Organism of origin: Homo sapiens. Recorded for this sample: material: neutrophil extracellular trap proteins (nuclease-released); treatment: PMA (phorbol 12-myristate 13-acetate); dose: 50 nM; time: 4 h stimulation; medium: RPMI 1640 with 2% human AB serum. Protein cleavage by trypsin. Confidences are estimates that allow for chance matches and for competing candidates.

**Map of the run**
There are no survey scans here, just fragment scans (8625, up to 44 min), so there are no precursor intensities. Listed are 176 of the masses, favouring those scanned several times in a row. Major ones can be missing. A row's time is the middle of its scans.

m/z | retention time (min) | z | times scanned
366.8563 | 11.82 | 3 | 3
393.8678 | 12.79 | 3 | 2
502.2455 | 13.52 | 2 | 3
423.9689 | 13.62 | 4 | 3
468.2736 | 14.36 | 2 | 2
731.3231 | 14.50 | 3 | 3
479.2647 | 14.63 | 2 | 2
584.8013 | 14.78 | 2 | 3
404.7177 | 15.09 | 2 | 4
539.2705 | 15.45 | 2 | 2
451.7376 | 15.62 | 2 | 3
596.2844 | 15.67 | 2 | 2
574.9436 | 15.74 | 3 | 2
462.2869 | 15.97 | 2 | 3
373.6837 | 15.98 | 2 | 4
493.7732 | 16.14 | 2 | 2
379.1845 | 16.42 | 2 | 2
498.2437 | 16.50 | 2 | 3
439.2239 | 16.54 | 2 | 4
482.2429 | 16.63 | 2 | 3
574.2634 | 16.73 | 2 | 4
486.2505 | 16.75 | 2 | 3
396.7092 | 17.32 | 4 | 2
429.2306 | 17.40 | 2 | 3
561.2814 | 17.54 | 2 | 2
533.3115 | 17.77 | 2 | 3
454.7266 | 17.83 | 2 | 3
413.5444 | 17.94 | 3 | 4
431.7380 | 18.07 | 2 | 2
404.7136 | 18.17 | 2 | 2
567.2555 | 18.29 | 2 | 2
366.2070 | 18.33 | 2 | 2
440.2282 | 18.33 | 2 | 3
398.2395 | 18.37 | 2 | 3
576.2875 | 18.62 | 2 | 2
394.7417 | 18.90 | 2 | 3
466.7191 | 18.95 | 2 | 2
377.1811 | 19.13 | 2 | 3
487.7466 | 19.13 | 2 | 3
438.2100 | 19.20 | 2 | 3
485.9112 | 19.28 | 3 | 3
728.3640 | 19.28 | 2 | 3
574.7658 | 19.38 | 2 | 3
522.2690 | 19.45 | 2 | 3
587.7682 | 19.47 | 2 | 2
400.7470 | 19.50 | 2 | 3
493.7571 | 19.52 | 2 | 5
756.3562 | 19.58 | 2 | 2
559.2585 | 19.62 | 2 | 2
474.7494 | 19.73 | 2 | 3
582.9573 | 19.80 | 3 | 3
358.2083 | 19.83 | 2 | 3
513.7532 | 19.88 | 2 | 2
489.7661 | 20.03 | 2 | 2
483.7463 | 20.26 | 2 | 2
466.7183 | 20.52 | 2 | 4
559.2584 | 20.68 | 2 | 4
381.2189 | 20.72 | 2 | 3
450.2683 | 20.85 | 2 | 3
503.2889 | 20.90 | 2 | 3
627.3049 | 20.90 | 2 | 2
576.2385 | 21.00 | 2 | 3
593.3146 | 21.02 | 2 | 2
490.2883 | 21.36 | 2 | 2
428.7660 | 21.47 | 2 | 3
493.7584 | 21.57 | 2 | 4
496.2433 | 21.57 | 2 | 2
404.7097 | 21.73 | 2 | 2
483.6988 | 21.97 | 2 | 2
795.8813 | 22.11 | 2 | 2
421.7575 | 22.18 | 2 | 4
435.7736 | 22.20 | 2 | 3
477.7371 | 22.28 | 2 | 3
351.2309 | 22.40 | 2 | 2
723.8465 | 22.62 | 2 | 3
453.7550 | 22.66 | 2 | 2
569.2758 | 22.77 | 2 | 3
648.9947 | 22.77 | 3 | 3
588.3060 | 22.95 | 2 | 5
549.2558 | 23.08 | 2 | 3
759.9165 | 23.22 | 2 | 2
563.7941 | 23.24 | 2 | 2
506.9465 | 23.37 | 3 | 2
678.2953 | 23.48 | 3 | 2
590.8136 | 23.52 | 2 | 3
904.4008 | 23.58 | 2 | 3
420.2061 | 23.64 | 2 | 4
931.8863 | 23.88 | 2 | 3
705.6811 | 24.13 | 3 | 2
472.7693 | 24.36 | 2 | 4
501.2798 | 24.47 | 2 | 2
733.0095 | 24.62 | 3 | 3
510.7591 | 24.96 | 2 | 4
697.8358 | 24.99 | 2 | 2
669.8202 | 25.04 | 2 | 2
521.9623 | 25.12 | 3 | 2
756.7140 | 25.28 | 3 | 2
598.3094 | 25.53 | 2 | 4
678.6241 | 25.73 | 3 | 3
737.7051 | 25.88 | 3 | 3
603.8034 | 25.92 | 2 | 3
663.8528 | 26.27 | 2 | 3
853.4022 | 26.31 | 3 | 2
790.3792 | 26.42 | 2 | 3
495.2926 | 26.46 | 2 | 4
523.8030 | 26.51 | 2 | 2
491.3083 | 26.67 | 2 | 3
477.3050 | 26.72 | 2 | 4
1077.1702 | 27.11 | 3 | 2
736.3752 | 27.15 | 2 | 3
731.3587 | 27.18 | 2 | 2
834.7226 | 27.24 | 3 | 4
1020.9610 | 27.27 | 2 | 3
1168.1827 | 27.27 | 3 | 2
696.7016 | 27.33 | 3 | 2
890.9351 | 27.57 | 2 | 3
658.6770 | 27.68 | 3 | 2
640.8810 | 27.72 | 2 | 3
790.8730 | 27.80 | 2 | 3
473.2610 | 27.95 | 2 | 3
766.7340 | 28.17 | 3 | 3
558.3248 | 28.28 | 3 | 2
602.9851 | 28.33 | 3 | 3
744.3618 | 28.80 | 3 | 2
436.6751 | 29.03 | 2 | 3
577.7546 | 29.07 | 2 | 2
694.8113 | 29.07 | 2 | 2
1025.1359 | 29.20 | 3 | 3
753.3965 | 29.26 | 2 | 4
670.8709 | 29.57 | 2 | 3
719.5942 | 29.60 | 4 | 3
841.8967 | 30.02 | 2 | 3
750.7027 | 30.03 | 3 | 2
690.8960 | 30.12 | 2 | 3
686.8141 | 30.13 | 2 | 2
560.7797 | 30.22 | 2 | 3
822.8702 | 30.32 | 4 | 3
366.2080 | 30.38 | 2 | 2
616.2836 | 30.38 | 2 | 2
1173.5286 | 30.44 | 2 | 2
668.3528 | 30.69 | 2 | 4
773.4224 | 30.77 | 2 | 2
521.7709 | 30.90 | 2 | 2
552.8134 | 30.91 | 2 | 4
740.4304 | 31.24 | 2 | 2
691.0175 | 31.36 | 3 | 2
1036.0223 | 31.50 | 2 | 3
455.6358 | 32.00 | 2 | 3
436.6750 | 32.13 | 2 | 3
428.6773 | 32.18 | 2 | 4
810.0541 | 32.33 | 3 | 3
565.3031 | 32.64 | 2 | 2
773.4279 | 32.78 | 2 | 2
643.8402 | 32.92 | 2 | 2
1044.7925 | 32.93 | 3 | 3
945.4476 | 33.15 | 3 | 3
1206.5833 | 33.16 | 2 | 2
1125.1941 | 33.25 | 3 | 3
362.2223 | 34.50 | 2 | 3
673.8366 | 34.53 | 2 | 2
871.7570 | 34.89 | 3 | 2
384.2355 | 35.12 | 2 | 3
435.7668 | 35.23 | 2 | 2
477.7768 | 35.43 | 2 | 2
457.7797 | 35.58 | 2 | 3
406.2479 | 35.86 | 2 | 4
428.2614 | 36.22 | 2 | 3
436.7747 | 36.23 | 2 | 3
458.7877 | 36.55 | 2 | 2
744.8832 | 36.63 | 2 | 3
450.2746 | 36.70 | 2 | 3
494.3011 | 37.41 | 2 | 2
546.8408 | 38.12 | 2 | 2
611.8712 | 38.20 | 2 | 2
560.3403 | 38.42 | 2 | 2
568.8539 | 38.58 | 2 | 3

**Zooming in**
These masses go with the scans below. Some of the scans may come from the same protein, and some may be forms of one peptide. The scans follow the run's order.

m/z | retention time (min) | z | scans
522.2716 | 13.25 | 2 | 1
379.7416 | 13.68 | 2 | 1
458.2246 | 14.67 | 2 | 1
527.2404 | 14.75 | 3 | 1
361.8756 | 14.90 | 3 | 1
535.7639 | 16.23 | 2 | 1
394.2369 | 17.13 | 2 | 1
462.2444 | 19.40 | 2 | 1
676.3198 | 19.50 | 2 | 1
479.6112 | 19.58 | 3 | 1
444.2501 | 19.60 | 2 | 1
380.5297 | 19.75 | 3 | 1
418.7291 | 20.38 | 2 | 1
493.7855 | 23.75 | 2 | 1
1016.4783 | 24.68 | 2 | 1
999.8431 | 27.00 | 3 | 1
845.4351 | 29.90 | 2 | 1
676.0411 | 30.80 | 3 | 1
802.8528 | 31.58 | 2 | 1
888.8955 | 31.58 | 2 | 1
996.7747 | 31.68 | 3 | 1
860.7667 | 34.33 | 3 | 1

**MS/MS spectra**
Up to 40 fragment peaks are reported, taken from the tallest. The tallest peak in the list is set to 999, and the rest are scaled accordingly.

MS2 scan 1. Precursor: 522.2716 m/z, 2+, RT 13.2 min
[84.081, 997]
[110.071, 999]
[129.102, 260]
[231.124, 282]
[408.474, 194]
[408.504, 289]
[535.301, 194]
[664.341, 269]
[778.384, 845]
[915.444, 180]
Matches:
  KHNENFVR (prob. 99%)
Explained peaks:
- 110.071: immonium H
- 84.081: immonium K-17
- 778.384: y6
- 664.341: y5
- 535.301: y4
- 915.444: y7

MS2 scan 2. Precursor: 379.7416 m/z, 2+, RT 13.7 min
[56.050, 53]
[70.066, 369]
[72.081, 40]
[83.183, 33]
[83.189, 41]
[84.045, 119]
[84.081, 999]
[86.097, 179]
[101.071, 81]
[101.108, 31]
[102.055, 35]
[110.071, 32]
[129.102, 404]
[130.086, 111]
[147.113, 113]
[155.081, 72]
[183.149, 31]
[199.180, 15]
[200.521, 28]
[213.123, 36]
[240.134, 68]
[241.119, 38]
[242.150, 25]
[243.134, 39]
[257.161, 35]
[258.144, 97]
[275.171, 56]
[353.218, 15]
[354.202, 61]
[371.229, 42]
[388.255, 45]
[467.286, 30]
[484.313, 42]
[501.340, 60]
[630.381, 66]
Matches:
  KELAAVK (prob. 95%)
Explained peaks:
- 84.081: immonium K-17
- 129.102: y1-18
- 86.097: immonium L/I
- 84.045: immonium E-18
- 147.113: y1
- 130.086: y1-17
- 258.144: b2
- 240.134: b2-18
- 630.381: y6
- 354.202: b3-17
- 501.340: y5
- 388.255: y4
- 484.313: y5-17
- 371.229: b3
- 72.081: immonium V
- 241.119: b2-17
- 213.123: b4-17^2
- 102.055: immonium E
- 101.108: a1
- 242.150: internal AAV
- 353.218: b3-18

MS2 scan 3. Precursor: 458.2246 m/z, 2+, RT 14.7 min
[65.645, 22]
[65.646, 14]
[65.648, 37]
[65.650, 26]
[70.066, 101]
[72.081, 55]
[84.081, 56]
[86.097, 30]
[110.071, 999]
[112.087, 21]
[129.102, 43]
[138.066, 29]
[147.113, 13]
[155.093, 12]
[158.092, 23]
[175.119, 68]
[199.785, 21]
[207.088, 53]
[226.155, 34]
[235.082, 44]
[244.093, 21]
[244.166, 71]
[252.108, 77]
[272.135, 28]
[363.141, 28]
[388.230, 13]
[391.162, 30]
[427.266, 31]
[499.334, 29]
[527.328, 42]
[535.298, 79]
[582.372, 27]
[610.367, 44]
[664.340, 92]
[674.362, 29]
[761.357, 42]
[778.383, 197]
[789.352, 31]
Compared with scan 1, this peptide measures about 128.09 Da lighter. Shared peaks include scan 1's y4, y5 and y6.
Matches:
  HNENFVR (prob. 95%)
Explained peaks:
- 110.071: immonium H
- 778.383: y6
- 664.340: y5
- 535.298: y4
- 252.108: b2
- 175.119: y1
- 72.081: immonium V
- 235.082: b2-17
- 761.357: y6-17
- 391.162: internal ENF
- 363.141: b3-18
- 158.092: y1-17
- 112.087: immonium R-17
- 244.093: internal NE

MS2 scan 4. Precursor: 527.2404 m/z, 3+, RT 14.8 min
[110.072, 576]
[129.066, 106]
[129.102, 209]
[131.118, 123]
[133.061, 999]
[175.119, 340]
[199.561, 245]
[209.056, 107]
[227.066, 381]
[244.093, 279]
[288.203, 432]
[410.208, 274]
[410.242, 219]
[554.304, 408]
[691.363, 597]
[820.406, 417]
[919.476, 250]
Matches:
  DQDGSGTVEHHELR (prob. 99%)
Explained peaks:
- 691.363: y5
- 110.072: immonium H
- 288.203: y2
- 820.406: y6
- 554.304: y4
- 227.066: b2-17
- 175.119: y1
- 244.093: b2
- 919.476: y7

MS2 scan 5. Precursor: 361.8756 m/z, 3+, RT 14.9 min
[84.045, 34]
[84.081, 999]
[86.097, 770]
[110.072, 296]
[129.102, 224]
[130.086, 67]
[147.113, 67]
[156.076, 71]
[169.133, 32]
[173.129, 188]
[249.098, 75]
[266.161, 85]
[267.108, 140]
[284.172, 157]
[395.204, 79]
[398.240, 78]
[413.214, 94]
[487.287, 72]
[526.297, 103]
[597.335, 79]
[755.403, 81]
Matches:
  KSISAALEHK (prob. 99%)
Explained peaks:
- 84.081: immonium K-17
- 86.097: immonium L/I
- 110.072: immonium H
- 129.102: y1-18
- 284.172: y2
- 267.108: internal EH
- 526.297: y4
- 413.214: y3
- 266.161: y2-18
- 755.403: y7
- 395.204: y3-18
- 597.335: y5
- 398.240: b4-18
- 249.098: internal EH-18
- 487.287: b5
- 147.113: y1
- 130.086: y1-17
- 84.045: immonium E-18

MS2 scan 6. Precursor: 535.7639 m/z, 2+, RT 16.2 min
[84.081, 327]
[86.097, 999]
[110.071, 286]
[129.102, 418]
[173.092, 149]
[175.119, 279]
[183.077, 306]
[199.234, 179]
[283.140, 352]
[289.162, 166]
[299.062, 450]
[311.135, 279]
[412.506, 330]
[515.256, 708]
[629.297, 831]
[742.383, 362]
Matches:
  EAGAINPENR (prob. 99%)
Explained peaks:
- 86.097: immonium L/I
- 629.297: y5
- 515.256: y4
- 742.383: y6
- 183.077: b2-18
- 311.135: b4-18
- 175.119: y1
- 289.162: y2
- 173.092: a2

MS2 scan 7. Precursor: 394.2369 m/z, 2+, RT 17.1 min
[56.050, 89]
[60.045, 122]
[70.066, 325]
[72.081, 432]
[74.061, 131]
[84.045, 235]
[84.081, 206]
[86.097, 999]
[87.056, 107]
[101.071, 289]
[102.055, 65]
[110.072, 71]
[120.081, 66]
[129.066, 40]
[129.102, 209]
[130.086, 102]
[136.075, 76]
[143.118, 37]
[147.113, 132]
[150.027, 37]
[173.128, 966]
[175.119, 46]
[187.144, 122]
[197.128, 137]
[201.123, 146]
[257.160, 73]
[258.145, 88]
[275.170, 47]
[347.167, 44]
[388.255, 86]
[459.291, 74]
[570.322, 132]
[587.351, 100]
Matches:
  SLQALQK (prob. 99%)
Explained peaks:
- 86.097: immonium L/I
- 173.128: a2
- 101.071: immonium Q
- 84.045: immonium Q-17
- 129.102: y1-18
- 84.081: immonium K-17
- 201.123: b2
- 147.113: y1
- 570.322: y5-17
- 60.045: a1
- 130.086: y1-17
- 587.351: y5
- 258.145: y2-17
- 388.255: y3
- 459.291: y4
- 257.160: y2-18
- 275.170: y2

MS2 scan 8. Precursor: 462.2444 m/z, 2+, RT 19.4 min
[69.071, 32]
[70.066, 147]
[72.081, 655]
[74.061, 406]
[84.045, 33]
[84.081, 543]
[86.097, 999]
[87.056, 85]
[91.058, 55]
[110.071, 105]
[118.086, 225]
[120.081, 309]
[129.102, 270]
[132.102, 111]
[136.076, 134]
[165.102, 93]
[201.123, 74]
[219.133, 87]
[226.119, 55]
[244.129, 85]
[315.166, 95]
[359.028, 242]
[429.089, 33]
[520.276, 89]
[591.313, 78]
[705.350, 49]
Matches:
  KDLYANTV (prob. 99%)
Explained peaks:
- 86.097: immonium L/I
- 72.081: immonium V
- 84.081: immonium K-17
- 74.061: immonium T
- 118.086: y1
- 136.076: immonium Y
- 315.166: y3-18
- 520.276: b4
- 219.133: y2
- 244.129: b2
- 87.056: immonium N
- 591.313: b5
- 201.123: y2-18
- 226.119: b2-18
- 705.350: b6

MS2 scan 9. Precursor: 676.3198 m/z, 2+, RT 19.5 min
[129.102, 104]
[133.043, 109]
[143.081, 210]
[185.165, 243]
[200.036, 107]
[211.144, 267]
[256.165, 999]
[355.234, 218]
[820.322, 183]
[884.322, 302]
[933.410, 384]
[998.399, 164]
Matches:
  AALVIDNGSGM[Oxidation]C[Carbamidomethyl]K (prob. 90%)
Explained peaks:
- 256.165: b3
- 933.410: y9-64
- 884.322: y8
- 355.234: b4
- 143.081: b2
- 820.322: y8-64
- 133.043: immonium C(cam)
- 129.102: y1-18

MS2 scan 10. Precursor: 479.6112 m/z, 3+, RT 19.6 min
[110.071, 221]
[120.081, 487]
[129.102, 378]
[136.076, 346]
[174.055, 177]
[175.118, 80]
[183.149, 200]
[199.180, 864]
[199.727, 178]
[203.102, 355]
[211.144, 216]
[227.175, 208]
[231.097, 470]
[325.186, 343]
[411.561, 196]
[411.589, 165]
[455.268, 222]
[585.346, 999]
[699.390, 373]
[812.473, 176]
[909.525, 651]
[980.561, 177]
Matches:
  LLTEAPLNPKANR (prob. 99%)
Explained peaks:
- 585.346: y5
- 199.180: a2
- 909.525: y8
- 231.097: internal TE
- 699.390: y6
- 203.102: internal TE-28
- 325.186: internal PLN
- 455.268: y8^2
- 211.144: internal PL
- 227.175: b2
- 183.149: internal PL-28
- 980.561: y9
- 812.473: y7
- 175.118: y1

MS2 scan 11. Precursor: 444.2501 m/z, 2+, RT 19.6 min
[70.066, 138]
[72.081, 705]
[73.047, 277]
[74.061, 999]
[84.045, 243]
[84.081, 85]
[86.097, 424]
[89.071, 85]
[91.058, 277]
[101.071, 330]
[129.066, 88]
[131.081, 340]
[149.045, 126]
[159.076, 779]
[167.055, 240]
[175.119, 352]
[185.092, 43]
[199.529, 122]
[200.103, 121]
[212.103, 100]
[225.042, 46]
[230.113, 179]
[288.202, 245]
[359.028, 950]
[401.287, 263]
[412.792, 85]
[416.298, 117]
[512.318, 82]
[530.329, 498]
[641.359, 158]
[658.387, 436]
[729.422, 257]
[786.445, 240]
Matches:
  TGAQELLR (prob. 99%)
Explained peaks:
- 74.061: a1
- 159.076: b2
- 530.329: y4
- 658.387: y5
- 86.097: immonium L/I
- 175.119: y1
- 131.081: a2
- 101.071: immonium Q
- 401.287: y3
- 729.422: y6
- 288.202: y2
- 84.045: immonium E-18
- 786.445: y7
- 230.113: b3
- 641.359: y5-17
- 200.103: internal AQ
- 212.103: b3-18
- 129.066: internal GA
- 512.318: y4-18

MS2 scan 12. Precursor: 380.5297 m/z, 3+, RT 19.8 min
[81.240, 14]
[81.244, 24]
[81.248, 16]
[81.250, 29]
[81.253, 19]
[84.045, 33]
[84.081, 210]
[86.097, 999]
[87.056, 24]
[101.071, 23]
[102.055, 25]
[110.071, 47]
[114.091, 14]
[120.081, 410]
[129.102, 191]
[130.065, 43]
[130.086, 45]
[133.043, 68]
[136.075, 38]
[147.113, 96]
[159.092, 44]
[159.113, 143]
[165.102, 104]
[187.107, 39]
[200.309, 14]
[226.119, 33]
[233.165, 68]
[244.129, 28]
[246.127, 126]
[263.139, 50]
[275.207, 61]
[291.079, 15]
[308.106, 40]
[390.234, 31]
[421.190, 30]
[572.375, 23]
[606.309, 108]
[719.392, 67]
Matches:
  LFC[Carbamidomethyl]LSEDKK (prob. 99%)
Explained peaks:
- 86.097: immonium L/I
- 120.081: immonium F
- 84.081: immonium K-17
- 129.102: y1-18
- 606.309: y5
- 147.113: y1
- 233.165: a2
- 133.043: immonium C(cam)
- 719.392: y6
- 275.207: y2
- 130.086: y1-17
- 308.106: internal FC[Carbamidomethyl]
- 187.107: y3-17^2
- 84.045: immonium E-18
- 390.234: y3
- 421.190: b3
- 244.129: internal DK
- 102.055: immonium E

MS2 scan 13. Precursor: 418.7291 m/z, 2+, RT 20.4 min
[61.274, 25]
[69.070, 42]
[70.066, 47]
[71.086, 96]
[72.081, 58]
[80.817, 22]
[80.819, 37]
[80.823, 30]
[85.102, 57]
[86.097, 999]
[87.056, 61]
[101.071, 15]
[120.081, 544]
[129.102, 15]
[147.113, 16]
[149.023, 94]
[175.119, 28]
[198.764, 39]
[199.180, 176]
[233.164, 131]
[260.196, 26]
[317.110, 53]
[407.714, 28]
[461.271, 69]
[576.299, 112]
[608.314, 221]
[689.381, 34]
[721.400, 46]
Matches:
  FLDSNIK (prob. 85%)
Explained peaks:
- 86.097: immonium L/I
- 120.081: immonium F
- 233.164: a2
- 576.299: y5
- 461.271: y4
- 87.056: immonium N
- 317.110: internal DSN
- 689.381: y6
- 260.196: y2
- 147.113: y1
- 129.102: y1-18

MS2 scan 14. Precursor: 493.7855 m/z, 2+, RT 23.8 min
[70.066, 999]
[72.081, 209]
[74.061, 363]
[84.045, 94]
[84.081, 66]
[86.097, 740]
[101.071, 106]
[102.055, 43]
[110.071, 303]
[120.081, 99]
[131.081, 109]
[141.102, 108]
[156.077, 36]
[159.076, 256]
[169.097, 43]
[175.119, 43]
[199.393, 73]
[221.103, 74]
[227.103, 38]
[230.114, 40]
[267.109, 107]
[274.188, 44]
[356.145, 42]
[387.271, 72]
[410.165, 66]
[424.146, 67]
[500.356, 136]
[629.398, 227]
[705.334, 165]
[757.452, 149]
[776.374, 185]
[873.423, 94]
Compared with scan 11, the neutral mass is about 99.07 Da heavier. The peaks in common include scan 11's b2 and b3. Moved by the same mass: scan 11's y1 to 274.188 (y2 here), y2 to 387.271 (y3 here), y3 to 500.356 (y4 here), y4 to 629.398 (y5 here), y5 to 757.452 (y6 here).
Matches:
  TGAQELLRV (prob. 99%)
Explained peaks:
- 86.097: immonium L/I
- 74.061: a1
- 159.076: b2
- 629.398: y5
- 72.081: immonium V
- 757.452: y6
- 500.356: y4
- 131.081: a2
- 101.071: immonium Q
- 84.045: immonium E-18
- 387.271: y3
- 274.188: y2
- 102.055: immonium E
- 230.114: b3

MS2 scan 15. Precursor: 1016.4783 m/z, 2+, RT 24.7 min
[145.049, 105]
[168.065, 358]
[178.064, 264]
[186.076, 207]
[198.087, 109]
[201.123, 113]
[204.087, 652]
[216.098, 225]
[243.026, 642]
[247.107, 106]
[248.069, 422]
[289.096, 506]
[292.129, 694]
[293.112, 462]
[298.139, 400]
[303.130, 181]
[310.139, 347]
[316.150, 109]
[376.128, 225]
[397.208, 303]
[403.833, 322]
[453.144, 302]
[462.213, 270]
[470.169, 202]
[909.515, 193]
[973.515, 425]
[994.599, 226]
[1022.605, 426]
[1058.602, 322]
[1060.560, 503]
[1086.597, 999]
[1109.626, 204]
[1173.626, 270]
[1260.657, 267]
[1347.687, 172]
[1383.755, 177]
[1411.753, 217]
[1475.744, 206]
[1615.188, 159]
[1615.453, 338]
Matches:
  GM[Oxidation]TRPLSTLISSSQSC[Carbamidomethyl]QY (prob. 98%)
Explained peaks:
- 1086.597: b10
- 292.129: y2-18
- 293.112: y2-17
- 973.515: b9
- 310.139: y2
- 1058.602: a10
- 453.144: y3-17
- 462.213: b4
- 1173.626: b11
- 1260.657: b12
- 376.128: internal QSC[Carbamidomethyl]
- 1411.753: b14-64
- 1475.744: b14
- 1109.626: b11-64
- 470.169: y3
- 909.515: b9-64
- 303.130: internal SSQ
- 1347.687: b13

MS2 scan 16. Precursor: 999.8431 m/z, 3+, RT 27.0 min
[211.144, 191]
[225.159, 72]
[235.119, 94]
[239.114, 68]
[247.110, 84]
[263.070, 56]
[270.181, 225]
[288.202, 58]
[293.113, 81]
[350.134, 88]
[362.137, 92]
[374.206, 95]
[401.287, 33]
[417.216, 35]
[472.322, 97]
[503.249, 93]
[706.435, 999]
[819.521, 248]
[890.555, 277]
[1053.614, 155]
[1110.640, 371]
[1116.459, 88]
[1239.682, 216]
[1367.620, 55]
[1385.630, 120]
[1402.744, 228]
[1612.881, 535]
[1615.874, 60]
Matches:
  GIVM[Oxidation]DSGDGVTHTVPIYEGYALPHAILR (prob. 90%)
Explained peaks:
- 706.435: y6
- 1612.881: y14
- 1110.640: y10
- 890.555: y8
- 819.521: y7
- 1402.744: y12
- 270.181: b3
- 1239.682: y11
- 211.144: internal PI
- 1053.614: y9
- 1385.630: b14
- 472.322: y4
- 374.206: internal PIY
- 235.119: internal PH
- 503.249: internal PIYE
- 362.137: internal VM[Oxidation]D
- 350.134: internal YEG
- 247.110: internal VM[Oxidation]
- 293.113: internal YE
- 239.114: internal TH
- 288.202: y2
- 263.070: internal M[Oxidation]D
- 1367.620: b14-18
- 417.216: b4
- 401.287: y3

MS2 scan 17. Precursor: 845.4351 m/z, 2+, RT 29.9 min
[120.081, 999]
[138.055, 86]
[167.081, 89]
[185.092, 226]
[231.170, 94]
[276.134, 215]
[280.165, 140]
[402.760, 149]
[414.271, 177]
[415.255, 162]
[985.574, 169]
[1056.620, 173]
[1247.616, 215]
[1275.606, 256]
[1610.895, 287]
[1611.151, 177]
Matches:
  AGFAGDDAPRAVFPSIV (prob. 90%)
Explained peaks:
- 120.081: immonium F
- 1275.606: b13
- 185.092: internal PS
- 276.134: b3
- 1247.616: a13
- 1056.620: y10
- 985.574: y9
- 415.255: y4
- 231.170: y2
- 167.081: internal PS-18

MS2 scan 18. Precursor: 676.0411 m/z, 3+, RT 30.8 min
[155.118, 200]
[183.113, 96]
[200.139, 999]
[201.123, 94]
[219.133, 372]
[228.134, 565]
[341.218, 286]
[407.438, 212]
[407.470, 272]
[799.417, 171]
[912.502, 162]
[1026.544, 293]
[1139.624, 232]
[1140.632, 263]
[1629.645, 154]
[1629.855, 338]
Matches:
  NIILEEGKEILVGDVGQTV (prob. 90%)
Explained peaks:
- 200.139: a2
- 228.134: b2
- 219.133: y2
- 1026.544: b9
- 341.218: b3
- 1140.632: b10 isotope
- 1139.624: b10
- 201.123: y2-18

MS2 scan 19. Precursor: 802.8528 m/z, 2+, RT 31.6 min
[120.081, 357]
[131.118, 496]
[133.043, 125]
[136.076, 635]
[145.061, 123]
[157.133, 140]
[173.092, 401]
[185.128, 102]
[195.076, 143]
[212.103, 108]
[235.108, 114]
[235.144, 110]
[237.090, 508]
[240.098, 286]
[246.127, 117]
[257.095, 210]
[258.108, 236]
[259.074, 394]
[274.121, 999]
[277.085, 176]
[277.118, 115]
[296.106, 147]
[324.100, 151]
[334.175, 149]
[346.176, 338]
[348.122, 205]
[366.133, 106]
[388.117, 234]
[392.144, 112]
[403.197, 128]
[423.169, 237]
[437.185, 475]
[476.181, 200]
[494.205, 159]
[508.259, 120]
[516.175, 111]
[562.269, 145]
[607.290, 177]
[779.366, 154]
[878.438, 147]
Matches:
  LC[Carbamidomethyl]YVALDFEQEM[Oxidation]A (prob. 80%)
Explained peaks:
- 274.121: b2
- 136.076: immonium Y
- 237.090: y2
- 437.185: b3
- 173.092: y2-64
- 259.074: internal EM[Oxidation]-18
- 120.081: immonium F
- 240.098: internal EQ-18
- 423.169: internal C[Carbamidomethyl]YV
- 258.108: internal EQ
- 348.122: y3-18
- 476.181: y4-18
- 607.290: b5
- 277.085: internal EM[Oxidation]
- 494.205: internal C[Carbamidomethyl]YVA
- 324.100: internal C[Carbamidomethyl]Y
- 334.175: internal YVA
- 296.106: internal C[Carbamidomethyl]Y-28
- 157.133: internal AL-28
- 133.043: immonium C(cam)
- 246.127: a2
- 277.118: internal FE
- 392.144: internal DFE
- 366.133: y3
- 185.128: internal AL

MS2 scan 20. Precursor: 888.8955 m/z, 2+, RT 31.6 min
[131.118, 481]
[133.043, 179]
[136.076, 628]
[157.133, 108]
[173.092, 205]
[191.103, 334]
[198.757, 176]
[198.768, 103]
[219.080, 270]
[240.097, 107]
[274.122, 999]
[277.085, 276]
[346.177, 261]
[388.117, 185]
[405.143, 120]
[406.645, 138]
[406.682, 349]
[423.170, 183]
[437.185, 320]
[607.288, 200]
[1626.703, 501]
Matches:
  LC[Carbamidomethyl]YVALDFEQEM[Oxidation]ATA (prob. 85%)
Explained peaks:
- 274.122: b2
- 136.076: immonium Y
- 191.103: y2
- 437.185: b3
- 277.085: internal EM[Oxidation]
- 219.080: internal M[Oxidation]A
- 173.092: y2-18
- 607.288: b5
- 423.170: internal C[Carbamidomethyl]YV
- 133.043: immonium C(cam)
- 405.143: internal QEM[Oxidation]

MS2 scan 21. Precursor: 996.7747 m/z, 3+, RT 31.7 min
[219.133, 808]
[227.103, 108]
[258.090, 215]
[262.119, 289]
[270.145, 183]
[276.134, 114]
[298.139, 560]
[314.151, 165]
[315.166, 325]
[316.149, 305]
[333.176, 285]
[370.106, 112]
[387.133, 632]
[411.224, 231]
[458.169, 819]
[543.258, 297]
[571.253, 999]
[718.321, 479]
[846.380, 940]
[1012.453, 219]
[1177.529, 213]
Matches:
  C[Carbamidomethyl]PEALFQPSFLGM[Oxidation]ESC[Carbamidomethyl]GIHETTFNSI (prob. 90%)
Explained peaks:
- 571.253: b5
- 846.380: b7
- 458.169: b4
- 219.133: y2
- 387.133: b3
- 298.139: internal PEA
- 718.321: b6
- 315.166: y3-18
- 316.149: y3-17
- 543.258: a5
- 262.119: internal FN
- 333.176: y3
- 411.224: internal PEAL
- 1012.453: b9-18
- 258.090: b2
- 1177.529: b10
- 276.134: internal FQ
- 227.103: internal PE

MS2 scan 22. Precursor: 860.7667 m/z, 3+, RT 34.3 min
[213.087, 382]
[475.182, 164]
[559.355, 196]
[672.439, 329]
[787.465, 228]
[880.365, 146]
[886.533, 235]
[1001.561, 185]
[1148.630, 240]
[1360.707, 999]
Matches:
  QSM[Oxidation]TLSSEVQIPDFDVDLGTILR (prob. 90%)
Explained peaks:
- 1360.707: y12
- 213.087: internal PD
- 672.439: y6
- 1148.630: y10
- 886.533: y8
- 787.465: y7
- 559.355: y5
- 1001.561: y9
- 475.182: internal PDFD
- 880.365: b8

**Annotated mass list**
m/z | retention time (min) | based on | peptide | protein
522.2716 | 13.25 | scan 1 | KHNENFVR | TTLL13
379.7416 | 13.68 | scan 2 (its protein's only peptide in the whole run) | KELAAVK | C16orf96 (rests on one peptide)
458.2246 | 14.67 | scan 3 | HNENFVR | TTLL13
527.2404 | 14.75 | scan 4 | DQDGSGTVEHHELR | GCA
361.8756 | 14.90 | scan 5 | KSISAALEHK | APOB
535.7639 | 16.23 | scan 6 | EAGAINPENR | NCF1B (or a close relative)
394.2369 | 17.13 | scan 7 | SLQALQK | APOB (or a close relative)
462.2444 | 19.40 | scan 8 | KDLYANTV | ACTG1 (or a close relative)
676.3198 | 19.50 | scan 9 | AALVIDNGSGM[Oxidation]C[Carbamidomethyl]K | ACTG1
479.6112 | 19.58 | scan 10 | LLTEAPLNPKANR | ACTG1 (or a close relative)
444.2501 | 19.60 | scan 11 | TGAQELLR | GSN
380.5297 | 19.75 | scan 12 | LFC[Carbamidomethyl]LSEDKK | CFL1
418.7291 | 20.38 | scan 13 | FLDSNIK | APOB
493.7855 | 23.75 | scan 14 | TGAQELLRV | GSN
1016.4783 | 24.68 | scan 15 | GM[Oxidation]TRPLSTLISSSQSC[Carbamidomethyl]QY | APOB
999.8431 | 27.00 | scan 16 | GIVM[Oxidation]DSGDGVTHTVPIYEGYALPHAILR | ACTG1 (or a close relative)
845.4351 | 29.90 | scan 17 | AGFAGDDAPRAVFPSIV | ACTG1 (or a close relative)
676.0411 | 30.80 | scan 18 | NIILEEGKEILVGDVGQTV | CFL1
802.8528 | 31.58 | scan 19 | LC[Carbamidomethyl]YVALDFEQEM[Oxidation]A (uncertain) | ACTG1 (or a close relative), if the peptide is right
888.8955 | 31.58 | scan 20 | LC[Carbamidomethyl]YVALDFEQEM[Oxidation]ATA | ACTG1 (or a close relative)
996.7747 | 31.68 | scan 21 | C[Carbamidomethyl]PEALFQPSFLGM[Oxidation]ESC[Carbamidomethyl]GIHETTFNSI | ACTG1 (or a close relative)
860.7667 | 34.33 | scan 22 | QSM[Oxidation]TLSSEVQIPDFDVDLGTILR | APOB

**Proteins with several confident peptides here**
- Scans 1 and 3: 2 peptides of Tubulin polyglutamylase TTLL13 (TTLL13, A6NNM8). These scans cover residues 297-304 of its 815 residues.
- Scans 5, 7, 13, 15 and 22: 5 peptides of Apolipoprotein B-100 (APOB, P04114). These scans cover residues 230-247, 1056-1078, 1430-1436, 1958-1967 and 2603-2609 of its 4563 residues. 1 of the peptides could also come from a close relative.
- Scans 8, 9, 10, 16, 17, 20 and 21: 7 peptides of Actin, cytoplasmic 2 (ACTG1, P63261). These scans cover residues 6-35, 104-116, 150-177, 216-230, 257-282 and 291-298 of its 375 residues. 6 of the peptides could also come from a close relative. Scan 19 may belong here too.
- Scans 11 and 14: 2 peptides of Gelsolin (GSN, P06396). These scans cover residues 616-624 of its 782 residues.
- Scans 12 and 18: 2 peptides of Cofilin-1 (CFL1, P23528). These scans cover residues 37-64 of its 166 residues.